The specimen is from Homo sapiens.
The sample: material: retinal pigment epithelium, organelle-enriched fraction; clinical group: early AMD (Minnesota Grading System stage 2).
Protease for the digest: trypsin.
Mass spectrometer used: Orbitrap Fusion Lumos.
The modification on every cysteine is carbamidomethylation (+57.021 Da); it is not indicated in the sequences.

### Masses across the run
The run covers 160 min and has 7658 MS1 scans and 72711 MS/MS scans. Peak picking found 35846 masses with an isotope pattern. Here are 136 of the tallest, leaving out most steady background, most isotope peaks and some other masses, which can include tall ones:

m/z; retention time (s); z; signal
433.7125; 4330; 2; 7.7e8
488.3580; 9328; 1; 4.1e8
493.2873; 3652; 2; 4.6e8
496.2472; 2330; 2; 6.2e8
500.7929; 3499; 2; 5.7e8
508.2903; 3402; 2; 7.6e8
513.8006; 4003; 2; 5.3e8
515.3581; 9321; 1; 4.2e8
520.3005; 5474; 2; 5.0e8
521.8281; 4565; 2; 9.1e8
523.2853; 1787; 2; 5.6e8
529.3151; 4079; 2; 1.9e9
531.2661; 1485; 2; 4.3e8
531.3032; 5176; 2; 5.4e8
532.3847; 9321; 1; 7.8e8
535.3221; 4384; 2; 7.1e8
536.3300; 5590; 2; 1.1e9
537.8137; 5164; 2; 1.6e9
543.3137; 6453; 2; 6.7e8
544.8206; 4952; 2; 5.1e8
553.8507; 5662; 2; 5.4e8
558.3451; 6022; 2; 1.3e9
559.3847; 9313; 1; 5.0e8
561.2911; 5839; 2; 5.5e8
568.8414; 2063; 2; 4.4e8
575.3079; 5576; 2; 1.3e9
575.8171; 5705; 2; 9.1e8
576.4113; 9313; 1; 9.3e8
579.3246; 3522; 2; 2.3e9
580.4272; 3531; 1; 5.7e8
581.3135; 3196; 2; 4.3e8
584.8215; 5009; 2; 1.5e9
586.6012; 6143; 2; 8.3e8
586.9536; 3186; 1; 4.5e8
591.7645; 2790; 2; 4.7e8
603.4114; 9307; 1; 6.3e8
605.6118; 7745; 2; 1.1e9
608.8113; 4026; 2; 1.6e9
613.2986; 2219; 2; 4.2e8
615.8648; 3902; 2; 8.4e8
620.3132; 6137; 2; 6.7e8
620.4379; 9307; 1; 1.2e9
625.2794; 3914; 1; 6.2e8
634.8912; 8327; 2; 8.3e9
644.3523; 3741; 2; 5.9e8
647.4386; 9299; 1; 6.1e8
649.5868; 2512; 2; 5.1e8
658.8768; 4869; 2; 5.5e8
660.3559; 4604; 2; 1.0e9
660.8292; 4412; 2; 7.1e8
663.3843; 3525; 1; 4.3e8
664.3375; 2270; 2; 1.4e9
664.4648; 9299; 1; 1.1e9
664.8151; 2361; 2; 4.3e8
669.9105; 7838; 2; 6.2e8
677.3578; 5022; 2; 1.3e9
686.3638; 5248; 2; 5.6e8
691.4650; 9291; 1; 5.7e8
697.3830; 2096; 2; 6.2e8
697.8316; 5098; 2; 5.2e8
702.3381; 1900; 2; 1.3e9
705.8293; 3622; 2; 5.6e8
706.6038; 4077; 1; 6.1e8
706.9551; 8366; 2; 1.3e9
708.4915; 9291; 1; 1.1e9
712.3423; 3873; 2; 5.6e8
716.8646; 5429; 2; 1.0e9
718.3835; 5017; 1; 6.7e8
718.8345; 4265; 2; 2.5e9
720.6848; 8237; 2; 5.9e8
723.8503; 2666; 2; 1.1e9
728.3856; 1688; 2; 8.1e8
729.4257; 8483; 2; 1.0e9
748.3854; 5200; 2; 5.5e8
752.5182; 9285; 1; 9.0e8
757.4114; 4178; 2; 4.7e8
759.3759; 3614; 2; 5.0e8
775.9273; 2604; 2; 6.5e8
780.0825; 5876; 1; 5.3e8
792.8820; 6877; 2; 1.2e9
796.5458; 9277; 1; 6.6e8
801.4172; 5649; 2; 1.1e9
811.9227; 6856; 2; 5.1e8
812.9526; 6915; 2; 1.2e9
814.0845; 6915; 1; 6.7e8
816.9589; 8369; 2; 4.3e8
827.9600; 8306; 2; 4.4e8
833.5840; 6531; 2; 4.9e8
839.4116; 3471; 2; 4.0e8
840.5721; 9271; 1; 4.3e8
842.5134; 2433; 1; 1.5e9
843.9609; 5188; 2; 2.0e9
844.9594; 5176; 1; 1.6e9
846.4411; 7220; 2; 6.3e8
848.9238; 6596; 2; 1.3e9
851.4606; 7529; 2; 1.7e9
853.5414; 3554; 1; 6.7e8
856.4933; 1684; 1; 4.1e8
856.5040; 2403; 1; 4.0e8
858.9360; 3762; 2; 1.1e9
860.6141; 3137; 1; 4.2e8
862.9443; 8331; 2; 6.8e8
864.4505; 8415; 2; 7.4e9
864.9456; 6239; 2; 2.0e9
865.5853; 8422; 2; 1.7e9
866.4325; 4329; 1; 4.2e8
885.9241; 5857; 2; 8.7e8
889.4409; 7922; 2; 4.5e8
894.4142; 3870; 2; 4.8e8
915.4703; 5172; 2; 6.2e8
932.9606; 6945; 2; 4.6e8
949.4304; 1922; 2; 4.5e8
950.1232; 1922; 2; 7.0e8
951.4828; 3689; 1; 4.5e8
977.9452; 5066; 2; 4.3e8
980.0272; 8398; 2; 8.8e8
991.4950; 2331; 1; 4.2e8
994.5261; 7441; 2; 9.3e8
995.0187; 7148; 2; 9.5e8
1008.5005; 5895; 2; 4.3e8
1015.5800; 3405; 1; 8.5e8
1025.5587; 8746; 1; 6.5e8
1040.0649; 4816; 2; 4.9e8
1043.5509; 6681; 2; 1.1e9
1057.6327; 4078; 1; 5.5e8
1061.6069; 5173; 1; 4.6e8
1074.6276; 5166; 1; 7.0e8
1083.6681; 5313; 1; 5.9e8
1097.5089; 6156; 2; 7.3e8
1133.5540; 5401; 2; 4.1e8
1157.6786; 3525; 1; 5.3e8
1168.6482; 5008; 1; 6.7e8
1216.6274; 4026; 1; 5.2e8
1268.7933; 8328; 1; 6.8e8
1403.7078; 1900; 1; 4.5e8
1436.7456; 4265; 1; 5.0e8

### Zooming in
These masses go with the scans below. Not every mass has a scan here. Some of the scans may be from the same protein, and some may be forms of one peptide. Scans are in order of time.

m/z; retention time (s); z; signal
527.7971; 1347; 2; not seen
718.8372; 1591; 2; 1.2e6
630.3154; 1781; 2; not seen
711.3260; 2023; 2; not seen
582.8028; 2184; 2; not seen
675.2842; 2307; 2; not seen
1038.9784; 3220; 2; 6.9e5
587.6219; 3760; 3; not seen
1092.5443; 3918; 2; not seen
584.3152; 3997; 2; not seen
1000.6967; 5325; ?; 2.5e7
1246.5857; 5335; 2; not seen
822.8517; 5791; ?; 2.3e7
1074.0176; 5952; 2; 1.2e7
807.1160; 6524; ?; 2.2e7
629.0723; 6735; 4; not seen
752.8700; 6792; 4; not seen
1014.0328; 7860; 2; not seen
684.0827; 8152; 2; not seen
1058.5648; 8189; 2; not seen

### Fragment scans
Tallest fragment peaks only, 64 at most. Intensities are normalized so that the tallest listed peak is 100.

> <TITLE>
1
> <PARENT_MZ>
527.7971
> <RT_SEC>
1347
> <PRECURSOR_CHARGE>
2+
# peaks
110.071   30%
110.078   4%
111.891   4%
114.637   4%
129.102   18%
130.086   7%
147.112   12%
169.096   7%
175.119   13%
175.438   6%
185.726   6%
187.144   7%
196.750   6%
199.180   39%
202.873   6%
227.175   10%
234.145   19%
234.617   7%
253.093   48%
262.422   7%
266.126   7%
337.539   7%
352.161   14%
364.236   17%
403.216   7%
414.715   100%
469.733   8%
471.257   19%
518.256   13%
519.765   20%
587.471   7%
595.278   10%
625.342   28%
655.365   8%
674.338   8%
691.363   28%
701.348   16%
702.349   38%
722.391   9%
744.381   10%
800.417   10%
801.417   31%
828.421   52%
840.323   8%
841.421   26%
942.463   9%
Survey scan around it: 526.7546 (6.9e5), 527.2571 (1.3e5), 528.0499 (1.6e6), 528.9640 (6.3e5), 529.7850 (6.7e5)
Matched peaks:
110.07	immonium H
129.10	y1-H2O
130.09	y1-NH3
147.11	y1
199.18	a2
227.18	b2
234.15	y2
266.13	internal HQ
364.24	b3
414.72	y7++
471.26	y8++
674.34	y6-NH3
691.36	y6
722.39	b6
828.42	y7
Putative peptide: IIHQETVSK
Confidence in the match: confident
From: Protein-L-isoaspartate O-methyltransferase domain-containing protein 2 (PCMTD2, Q9NV79)

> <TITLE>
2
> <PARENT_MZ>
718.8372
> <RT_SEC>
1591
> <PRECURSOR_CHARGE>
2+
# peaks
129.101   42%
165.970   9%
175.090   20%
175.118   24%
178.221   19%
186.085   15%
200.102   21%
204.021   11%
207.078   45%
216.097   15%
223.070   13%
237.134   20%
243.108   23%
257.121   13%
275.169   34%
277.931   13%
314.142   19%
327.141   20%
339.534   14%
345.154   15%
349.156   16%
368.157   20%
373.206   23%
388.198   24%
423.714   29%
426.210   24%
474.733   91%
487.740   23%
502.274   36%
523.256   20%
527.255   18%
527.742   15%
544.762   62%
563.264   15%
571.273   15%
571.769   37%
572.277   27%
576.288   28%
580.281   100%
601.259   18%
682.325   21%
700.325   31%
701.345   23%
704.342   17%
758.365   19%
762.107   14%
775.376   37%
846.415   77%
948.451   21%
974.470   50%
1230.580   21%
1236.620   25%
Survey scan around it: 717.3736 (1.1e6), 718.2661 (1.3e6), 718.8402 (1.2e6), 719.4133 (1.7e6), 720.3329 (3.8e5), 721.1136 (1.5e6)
Matched peaks:
186.09	internal NA
200.10	internal QA
207.08	y2
237.13	internal HV
243.11	internal QN
257.12	internal QQ
314.14	internal AQN
349.16	b3
388.20	b7++
423.71	b8++
487.74	b9++
544.76	b10++
571.27	b11-H2O++
571.77	b11-NH3++
576.29	b5
580.28	b11++
704.34	b6
758.37	b7-NH3
775.38	b7
846.42	b8
974.47	b9
1230.58	b12
Putative peptide: NPHVQQAAQNAAMG
Confidence in the match: confident
From: Secretory carrier-associated membrane protein 5 (SCAMP5, Q8TAC9)

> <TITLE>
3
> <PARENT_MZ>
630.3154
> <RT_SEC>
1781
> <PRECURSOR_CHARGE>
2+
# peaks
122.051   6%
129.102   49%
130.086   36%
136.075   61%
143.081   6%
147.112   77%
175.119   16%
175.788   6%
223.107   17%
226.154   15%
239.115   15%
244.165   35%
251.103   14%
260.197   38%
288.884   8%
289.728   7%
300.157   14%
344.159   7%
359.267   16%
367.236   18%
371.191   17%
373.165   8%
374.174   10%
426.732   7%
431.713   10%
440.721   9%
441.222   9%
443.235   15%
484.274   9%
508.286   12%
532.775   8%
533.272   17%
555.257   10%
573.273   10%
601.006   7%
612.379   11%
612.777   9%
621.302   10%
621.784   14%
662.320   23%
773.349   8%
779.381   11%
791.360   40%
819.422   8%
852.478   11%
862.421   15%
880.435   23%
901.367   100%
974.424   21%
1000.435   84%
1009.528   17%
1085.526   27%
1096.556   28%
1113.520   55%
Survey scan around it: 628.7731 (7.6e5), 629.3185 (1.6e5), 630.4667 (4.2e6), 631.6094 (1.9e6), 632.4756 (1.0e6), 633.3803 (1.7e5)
Matched peaks:
129.10	y1-H2O
130.09	y1-NH3
136.08	immonium Y
147.11	y1
223.11	a2
251.10	b2
260.20	y2
359.27	y3
621.30	precursor-H2O++
901.37	b7
1000.44	b8
1009.53	y8
1085.53	a9
1096.56	y9
1113.52	b9
Putative peptide: YSSYREDVLK
Confidence in the match: confident
From: Inositol 1,4,5-trisphosphate-gated calcium channel ITPR2 (ITPR2, Q14571)

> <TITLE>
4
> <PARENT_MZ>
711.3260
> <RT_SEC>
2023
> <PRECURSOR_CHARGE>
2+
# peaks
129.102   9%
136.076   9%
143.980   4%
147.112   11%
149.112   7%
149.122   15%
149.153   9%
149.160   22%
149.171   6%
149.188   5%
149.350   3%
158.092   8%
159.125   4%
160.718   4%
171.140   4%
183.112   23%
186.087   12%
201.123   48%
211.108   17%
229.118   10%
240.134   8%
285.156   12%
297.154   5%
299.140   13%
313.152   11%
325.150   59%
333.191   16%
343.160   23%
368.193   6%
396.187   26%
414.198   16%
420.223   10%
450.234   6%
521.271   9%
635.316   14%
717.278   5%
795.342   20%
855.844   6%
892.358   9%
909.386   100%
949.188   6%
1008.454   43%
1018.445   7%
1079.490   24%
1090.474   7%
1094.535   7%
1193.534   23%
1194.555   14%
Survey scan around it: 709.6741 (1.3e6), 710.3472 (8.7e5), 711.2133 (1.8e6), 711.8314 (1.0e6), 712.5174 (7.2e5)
Matched peaks:
129.10	y1-H2O
147.11	y1
158.09	internal NA-CO
186.09	internal NA
201.12	a2
211.11	b2-H2O
229.12	b2
285.16	internal VNA
325.15	b3-H2O
333.19	y2
343.16	b3
396.19	b4-H2O
414.20	b4
420.22	y3
521.27	y4
635.32	y5
795.34	y6
892.36	y7-NH3
909.39	y7
1008.45	y8
1079.49	y9
1193.53	y10
Putative peptide: EVNAVNCNTSWK
Confidence in the match: confident
From: Inositol 1,4,5-trisphosphate-gated calcium channel ITPR2 (ITPR2, Q14571)

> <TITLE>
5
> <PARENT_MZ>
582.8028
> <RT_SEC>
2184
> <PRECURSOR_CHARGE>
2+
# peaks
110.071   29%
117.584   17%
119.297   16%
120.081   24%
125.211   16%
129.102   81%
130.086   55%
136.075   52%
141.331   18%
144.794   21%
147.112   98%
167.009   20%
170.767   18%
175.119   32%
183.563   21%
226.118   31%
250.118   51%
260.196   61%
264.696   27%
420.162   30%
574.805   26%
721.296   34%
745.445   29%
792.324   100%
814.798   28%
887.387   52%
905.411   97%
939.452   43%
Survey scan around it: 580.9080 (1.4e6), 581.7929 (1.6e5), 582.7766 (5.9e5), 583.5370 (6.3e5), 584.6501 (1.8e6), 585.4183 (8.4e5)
Matched peaks:
110.07	immonium H
129.10	y1-H2O
130.09	y1-NH3
147.11	y1
260.20	y2
420.16	b4
721.30	b7
745.45	y7
792.32	b8
905.41	b9
Putative peptide: [-17.0265]-QGNHTEAALLK
Confidence in the match: confident
From: Inositol 1,4,5-trisphosphate-gated calcium channel ITPR2 (ITPR2, Q14571)

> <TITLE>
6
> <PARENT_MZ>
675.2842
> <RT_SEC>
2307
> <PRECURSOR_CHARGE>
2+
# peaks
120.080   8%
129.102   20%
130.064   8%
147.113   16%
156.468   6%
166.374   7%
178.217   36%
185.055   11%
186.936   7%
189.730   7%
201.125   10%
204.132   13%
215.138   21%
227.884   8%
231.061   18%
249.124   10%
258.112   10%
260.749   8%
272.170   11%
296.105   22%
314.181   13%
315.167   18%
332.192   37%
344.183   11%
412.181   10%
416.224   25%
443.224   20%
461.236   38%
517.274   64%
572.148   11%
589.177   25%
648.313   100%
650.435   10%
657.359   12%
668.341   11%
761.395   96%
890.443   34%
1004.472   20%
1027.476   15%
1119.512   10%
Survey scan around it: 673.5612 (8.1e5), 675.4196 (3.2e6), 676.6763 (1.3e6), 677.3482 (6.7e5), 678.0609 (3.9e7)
Matched peaks:
231.06	b2
272.17	y2
416.22	y4
517.27	y5
572.15	b5-NH3
589.18	b5
648.31	y6
761.40	y7
890.44	y8
1004.47	y9
1119.51	y10
Putative peptide: DDDNELMTSGPR
Confidence in the match: confident
From: Inositol 1,4,5-trisphosphate-gated calcium channel ITPR2 (ITPR2, Q14571)

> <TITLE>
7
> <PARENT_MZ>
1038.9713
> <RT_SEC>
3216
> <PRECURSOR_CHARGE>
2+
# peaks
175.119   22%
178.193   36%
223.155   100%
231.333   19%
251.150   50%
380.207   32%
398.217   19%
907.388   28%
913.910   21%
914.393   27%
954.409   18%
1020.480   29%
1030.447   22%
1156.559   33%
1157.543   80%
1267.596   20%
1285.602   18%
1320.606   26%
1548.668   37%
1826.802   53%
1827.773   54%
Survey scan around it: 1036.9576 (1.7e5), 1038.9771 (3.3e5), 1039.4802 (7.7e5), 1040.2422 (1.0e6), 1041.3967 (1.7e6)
Matched peaks:
175.12	y1
223.16	a2
251.15	b2
380.21	b3-H2O
398.22	b3
907.39	y7
913.91	y14++
1020.48	y8
1030.45	precursor-NH3++
1157.54	y9
1320.61	y10
1548.67	y12
1826.80	y14
Putative peptide: HIFMNNYHLCNEISER
Confidence in the match: confident
From: Inositol 1,4,5-trisphosphate-gated calcium channel ITPR2 (ITPR2, Q14571)

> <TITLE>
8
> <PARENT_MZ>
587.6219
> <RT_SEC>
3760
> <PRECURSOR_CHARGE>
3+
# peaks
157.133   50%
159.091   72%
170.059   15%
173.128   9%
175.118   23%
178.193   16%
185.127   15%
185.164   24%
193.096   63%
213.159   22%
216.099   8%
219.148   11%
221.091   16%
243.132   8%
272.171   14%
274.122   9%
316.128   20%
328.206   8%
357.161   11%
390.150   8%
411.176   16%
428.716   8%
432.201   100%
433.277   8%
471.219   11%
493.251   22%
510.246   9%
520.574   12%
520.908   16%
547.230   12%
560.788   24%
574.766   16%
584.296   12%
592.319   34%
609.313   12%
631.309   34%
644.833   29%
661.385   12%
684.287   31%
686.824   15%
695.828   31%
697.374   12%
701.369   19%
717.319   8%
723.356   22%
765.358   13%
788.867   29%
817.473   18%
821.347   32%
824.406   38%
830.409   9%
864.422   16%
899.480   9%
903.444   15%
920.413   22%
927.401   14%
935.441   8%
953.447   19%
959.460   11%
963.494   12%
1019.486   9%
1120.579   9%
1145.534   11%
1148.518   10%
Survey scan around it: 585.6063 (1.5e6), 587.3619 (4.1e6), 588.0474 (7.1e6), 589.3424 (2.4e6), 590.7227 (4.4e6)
Matched peaks:
157.13	a2
159.09	immonium W
175.12	y1
185.13	b2
243.13	internal EI
274.12	y4++
316.13	internal WE
390.15	internal HHD
411.18	y6++
432.20	y3
510.25	y8++
547.23	y4
574.77	y9++
631.31	y10++
684.29	y5
686.82	y11-H2O++
695.83	y11++
788.87	y12++
821.35	y6
920.41	y7
1019.49	y8
1148.52	y9
Putative peptide: ALWEIEVVHHDPCR
Confidence in the match: confident
From: Inositol 1,4,5-trisphosphate-gated calcium channel ITPR2 (ITPR2, Q14571)
Probably co-isolated: RLEAELAAHEPAIQGVLDTGKK/4 at m/z 587.32, with y4 433.28, y6 661.39, y8 817.47, b10 1120.58

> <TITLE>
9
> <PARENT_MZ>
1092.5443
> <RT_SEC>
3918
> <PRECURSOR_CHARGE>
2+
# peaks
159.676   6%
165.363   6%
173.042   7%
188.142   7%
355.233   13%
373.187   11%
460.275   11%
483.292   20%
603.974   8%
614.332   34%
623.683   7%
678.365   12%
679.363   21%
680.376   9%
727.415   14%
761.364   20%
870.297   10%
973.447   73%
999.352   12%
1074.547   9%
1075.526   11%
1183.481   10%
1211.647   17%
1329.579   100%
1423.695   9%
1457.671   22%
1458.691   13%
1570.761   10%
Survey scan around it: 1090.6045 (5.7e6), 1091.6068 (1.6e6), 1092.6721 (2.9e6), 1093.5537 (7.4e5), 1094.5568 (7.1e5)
Matched peaks:
355.23	b3
373.19	internal QML
460.28	y4
483.29	b4
614.33	b5
727.42	b6
761.36	y7
973.45	y9
1211.65	b11
1329.58	y13
1457.67	y14
1570.76	y15
Putative peptide: LLQQMLKPGSDPDEGDEALK
Confidence in the match: fairly confident
From: Inositol 1,4,5-trisphosphate-gated calcium channel ITPR2 (ITPR2, Q14571)

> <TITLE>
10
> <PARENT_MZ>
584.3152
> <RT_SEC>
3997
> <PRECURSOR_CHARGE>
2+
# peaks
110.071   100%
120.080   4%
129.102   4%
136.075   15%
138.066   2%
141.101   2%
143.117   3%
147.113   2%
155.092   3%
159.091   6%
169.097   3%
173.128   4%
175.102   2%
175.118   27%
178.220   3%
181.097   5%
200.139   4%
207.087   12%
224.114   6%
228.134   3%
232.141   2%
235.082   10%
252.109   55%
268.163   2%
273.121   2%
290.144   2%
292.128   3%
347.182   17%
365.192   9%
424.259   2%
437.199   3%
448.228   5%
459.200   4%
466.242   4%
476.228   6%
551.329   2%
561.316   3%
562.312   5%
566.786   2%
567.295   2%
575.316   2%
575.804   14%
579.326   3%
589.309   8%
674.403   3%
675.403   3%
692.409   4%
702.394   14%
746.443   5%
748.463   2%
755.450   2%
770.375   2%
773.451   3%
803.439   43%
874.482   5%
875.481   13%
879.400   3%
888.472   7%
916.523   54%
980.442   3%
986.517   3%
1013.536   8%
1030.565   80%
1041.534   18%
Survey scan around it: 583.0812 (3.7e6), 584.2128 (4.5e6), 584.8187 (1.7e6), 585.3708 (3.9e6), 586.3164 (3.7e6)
Matched peaks:
110.07	immonium H
159.09	immonium W
175.12	y1
200.14	internal NI-CO
224.11	a2
228.13	internal NI
235.08	b2-NH3
252.11	b2
273.12	y2-NH3
290.14	y2
347.18	b3-H2O
365.19	b3
448.23	b4-H2O
459.20	y3-NH3
466.24	b4
476.23	y3
551.33	a5
561.32	b5-H2O
575.32	precursor-H2O++
575.80	precursor-NH3++
579.33	b5
589.31	y4
674.40	b6-H2O
692.41	b6
702.39	y5
803.44	y6
916.52	y7
1013.54	y8-NH3
1030.57	y8
Putative peptide: HNITLLWDR
Confidence in the match: confident
From: Mitochondrial disaggregase (CLPB, Q9H078)

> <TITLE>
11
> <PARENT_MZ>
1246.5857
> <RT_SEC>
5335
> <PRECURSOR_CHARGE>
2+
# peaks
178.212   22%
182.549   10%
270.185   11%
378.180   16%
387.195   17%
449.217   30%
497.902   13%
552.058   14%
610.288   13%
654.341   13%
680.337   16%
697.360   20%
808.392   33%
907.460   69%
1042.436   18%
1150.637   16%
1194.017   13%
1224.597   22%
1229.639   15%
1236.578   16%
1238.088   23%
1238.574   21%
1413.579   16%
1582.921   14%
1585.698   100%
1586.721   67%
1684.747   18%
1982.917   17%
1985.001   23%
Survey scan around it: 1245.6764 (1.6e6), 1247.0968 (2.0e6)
Matched peaks:
270.19	a3
378.18	y3
449.22	y4
610.29	b12-NH3++
680.34	b7
808.39	b8
907.46	b9
1042.44	y9
1585.70	y14
Putative peptide: TPVTGSHQVPTMTLTTMMEACAK
Confidence in the match: fairly confident
From: Inositol 1,4,5-trisphosphate-gated calcium channel ITPR2 (ITPR2, Q14571)

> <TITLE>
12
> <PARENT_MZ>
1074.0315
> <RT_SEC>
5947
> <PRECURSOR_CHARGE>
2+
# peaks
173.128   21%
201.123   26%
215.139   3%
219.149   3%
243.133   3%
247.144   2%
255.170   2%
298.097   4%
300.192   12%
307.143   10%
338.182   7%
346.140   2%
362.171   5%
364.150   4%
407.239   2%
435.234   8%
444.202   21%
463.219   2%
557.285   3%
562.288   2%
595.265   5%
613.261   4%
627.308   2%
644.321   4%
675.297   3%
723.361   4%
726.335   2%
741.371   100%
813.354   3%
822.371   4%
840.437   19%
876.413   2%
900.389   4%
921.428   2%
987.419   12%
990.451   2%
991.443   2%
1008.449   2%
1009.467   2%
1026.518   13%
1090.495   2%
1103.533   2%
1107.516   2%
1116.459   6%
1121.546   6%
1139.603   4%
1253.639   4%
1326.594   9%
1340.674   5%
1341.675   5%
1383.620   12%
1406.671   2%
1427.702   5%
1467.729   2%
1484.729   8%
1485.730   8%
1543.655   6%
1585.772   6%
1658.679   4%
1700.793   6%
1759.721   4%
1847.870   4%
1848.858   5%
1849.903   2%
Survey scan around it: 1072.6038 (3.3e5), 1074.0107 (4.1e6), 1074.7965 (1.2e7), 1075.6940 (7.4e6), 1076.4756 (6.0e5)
Matched peaks: none
Putative peptide: none found
A peptide near this m/z would explain some peaks: ELFTDCGPLESSSLCDYR/2 at m/z 1074.96, with b2 243.13, y2 338.18, y6 813.35, y7 900.39, y8 987.42, y9 1116.46, y11 1326.59, y12 1383.62, y13 1543.66, y14 1658.68, y15 1759.72

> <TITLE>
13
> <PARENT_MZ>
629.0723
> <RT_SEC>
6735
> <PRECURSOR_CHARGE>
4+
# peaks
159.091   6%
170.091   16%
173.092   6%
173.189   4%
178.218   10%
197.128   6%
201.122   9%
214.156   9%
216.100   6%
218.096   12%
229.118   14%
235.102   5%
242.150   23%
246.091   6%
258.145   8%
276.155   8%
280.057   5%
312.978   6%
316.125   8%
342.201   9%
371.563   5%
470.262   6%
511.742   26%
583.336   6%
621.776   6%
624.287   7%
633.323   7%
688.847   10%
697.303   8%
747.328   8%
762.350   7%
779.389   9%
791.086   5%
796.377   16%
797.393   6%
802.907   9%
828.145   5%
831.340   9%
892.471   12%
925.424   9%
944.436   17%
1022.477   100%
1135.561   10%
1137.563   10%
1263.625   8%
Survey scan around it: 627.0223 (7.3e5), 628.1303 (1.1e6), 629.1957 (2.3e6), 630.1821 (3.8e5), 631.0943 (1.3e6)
Matched peaks:
201.12	internal LD-CO
214.16	internal LQ-CO
218.10	a2
229.12	internal LD
242.15	internal LQ
246.09	b2
258.15	y2-H2O
276.16	y2
342.20	internal LDL
470.26	internal DLLQ
511.74	y8++
633.32	y5
688.85	y11++
697.30	b7
747.33	internal PYEKND
762.35	y6
796.38	b8
802.91	y13++
925.42	y7
1022.48	y8
1135.56	y9
1137.56	b11
1263.63	y10
Putative peptide: NMGAHSVVLDLLQIPYEKNDEK
Confidence in the match: confident
From: Inositol 1,4,5-trisphosphate-gated calcium channel ITPR2 (ITPR2, Q14571)

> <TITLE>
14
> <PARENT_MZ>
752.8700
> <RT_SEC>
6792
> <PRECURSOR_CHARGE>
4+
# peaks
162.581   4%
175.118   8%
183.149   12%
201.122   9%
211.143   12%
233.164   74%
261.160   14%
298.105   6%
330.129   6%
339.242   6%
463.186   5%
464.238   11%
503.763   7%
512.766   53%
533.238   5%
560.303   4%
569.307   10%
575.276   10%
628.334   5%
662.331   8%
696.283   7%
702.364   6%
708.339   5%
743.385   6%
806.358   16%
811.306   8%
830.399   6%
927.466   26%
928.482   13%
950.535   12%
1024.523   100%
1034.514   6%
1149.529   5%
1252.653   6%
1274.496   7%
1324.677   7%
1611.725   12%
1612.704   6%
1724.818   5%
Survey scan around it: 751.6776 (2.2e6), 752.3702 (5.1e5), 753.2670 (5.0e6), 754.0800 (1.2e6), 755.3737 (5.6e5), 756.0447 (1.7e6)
Matched peaks:
183.15	internal IP-CO
211.14	internal IP
233.16	a2
261.16	b2
464.24	y8++
503.76	y9-H2O++
512.77	y9++
560.30	y10-H2O++
569.31	y10++
662.33	y12++
696.28	internal PCFYQ
702.36	y6
811.31	internal PCFYQD
927.47	y8
1024.52	y9
Putative peptide: FIPLKPCFYQDFEADIPPQHVSMTK
Confidence in the match: fairly confident
From: Secretory carrier-associated membrane protein 5 (SCAMP5, Q8TAC9)

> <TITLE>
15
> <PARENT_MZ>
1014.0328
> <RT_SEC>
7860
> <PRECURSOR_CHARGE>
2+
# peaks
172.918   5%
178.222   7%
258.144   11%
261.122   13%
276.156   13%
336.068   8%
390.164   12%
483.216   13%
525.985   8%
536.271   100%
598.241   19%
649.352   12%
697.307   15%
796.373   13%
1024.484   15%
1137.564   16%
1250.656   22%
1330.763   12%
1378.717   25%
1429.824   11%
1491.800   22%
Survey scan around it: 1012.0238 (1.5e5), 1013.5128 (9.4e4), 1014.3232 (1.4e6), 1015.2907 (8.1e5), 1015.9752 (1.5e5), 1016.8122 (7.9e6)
Against scan 13, this peptide measures about 486.21 Da lighter. Recurring here: scan 13's b7, b8, b11 and y2. Moved by the same mass: that scan's y8 to 536.27 (y4 here), y9 to 649.35 (y5 here).
Matched peaks:
258.14	y2-H2O
261.12	internal PY
276.16	y2
390.16	internal PYE
536.27	y4
598.24	b6
649.35	y5
697.31	b7
796.37	b8
1024.48	b10
1137.56	b11
1250.66	b12
1330.76	y11
1378.72	b13
1429.82	y12
1491.80	b14
Putative peptide: NMGAHSVVLDLLQIPYEK
Confidence in the match: confident
From: Inositol 1,4,5-trisphosphate-gated calcium channel ITPR2 (ITPR2, Q14571)

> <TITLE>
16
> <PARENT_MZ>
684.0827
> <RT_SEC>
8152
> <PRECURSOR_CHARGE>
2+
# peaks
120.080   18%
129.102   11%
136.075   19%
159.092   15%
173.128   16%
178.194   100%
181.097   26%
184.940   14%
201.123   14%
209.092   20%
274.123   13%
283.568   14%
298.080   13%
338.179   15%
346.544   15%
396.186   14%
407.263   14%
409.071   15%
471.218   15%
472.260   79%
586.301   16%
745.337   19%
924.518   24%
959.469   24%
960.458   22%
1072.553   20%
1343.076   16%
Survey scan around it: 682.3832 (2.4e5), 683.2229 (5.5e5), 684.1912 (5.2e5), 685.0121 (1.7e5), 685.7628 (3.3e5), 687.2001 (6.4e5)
Matched peaks: none
Putative peptide: unidentified

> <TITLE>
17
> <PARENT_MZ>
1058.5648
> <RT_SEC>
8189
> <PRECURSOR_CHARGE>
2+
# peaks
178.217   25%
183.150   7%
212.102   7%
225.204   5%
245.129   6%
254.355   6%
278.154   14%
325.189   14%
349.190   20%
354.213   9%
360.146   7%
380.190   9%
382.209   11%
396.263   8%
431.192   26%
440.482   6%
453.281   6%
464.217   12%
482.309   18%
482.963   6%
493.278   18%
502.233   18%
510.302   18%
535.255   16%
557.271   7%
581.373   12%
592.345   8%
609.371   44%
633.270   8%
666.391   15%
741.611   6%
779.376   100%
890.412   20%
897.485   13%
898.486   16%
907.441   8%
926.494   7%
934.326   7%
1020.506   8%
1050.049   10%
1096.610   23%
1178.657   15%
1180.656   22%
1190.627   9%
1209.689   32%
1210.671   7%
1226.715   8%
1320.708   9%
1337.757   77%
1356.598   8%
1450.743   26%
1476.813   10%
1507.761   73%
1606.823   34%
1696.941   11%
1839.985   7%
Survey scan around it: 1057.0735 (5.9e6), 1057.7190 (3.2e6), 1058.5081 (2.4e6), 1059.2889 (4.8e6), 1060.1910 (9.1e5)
Matched peaks:
212.10	internal PN
245.13	internal PF
278.15	y2
349.19	y3
431.19	internal PFAD
464.22	y4
482.31	a5
493.28	b5-NH3
510.30	b5
535.26	y5
581.37	a6
592.35	b6-NH3
609.37	b6
633.27	internal PFADAM
666.39	b7
779.38	y7
890.41	y8-NH3
907.44	y8
926.49	b9
1020.51	y9
1050.05	precursor-NH3++
1096.61	b11
1190.63	y11
1209.69	b12
1320.71	b13-NH3
1337.76	b13
1450.74	y13
1507.76	y14
1606.82	y15
Putative peptide: K[+14.0157]GPNVVGPYGLLQPFADAMK
Confidence in the match: leaning
From: NADH-ubiquinone oxidoreductase chain 1 (MT-ND1, P03886), if the peptide is right

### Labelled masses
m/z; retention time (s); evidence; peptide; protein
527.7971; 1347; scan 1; IIHQETVSK; PCMTD2
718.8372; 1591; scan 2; NPHVQQAAQNAAMG; SCAMP5
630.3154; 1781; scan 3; YSSYREDVLK; ITPR2
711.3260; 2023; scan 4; EVNAVNCNTSWK; ITPR2
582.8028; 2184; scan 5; [-17.0265]-QGNHTEAALLK; ITPR2
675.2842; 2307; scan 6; DDDNELMTSGPR; ITPR2
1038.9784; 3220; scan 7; HIFMNNYHLCNEISER; ITPR2
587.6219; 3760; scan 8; ALWEIEVVHHDPCR; ITPR2
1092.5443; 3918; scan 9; LLQQMLKPGSDPDEGDEALK; ITPR2
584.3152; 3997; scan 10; HNITLLWDR; CLPB
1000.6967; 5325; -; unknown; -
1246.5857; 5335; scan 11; TPVTGSHQVPTMTLTTMMEACAK; ITPR2
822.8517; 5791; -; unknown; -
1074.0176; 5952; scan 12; unknown; -
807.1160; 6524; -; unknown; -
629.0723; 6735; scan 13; NMGAHSVVLDLLQIPYEKNDEK; ITPR2
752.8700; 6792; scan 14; FIPLKPCFYQDFEADIPPQHVSMTK; SCAMP5
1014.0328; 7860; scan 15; NMGAHSVVLDLLQIPYEK; ITPR2
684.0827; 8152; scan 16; unknown; -
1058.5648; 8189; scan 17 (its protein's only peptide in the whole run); K[+14.0157]GPNVVGPYGLLQPFADAMK (uncertain); MT-ND1, if the peptide is right (rests on one peptide)

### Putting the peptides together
- Scans 2 and 14: 2 peptides of Secretory carrier-associated membrane protein 5 (SCAMP5, Q8TAC9). These scans cover residues 14-38 and 197-210 of its 235 residues.
- Scans 3, 4, 5, 6, 7, 8, 9, 11, 13 and 15: 10 peptides of Inositol 1,4,5-trisphosphate-gated calcium channel ITPR2 (ITPR2, Q14571). These scans cover residues 80-90, 208-219, 226-235, 280-293, 1209-1230, 1276-1291, 1838-1849, 2121-2140 and 2432-2454 of its 2701 residues.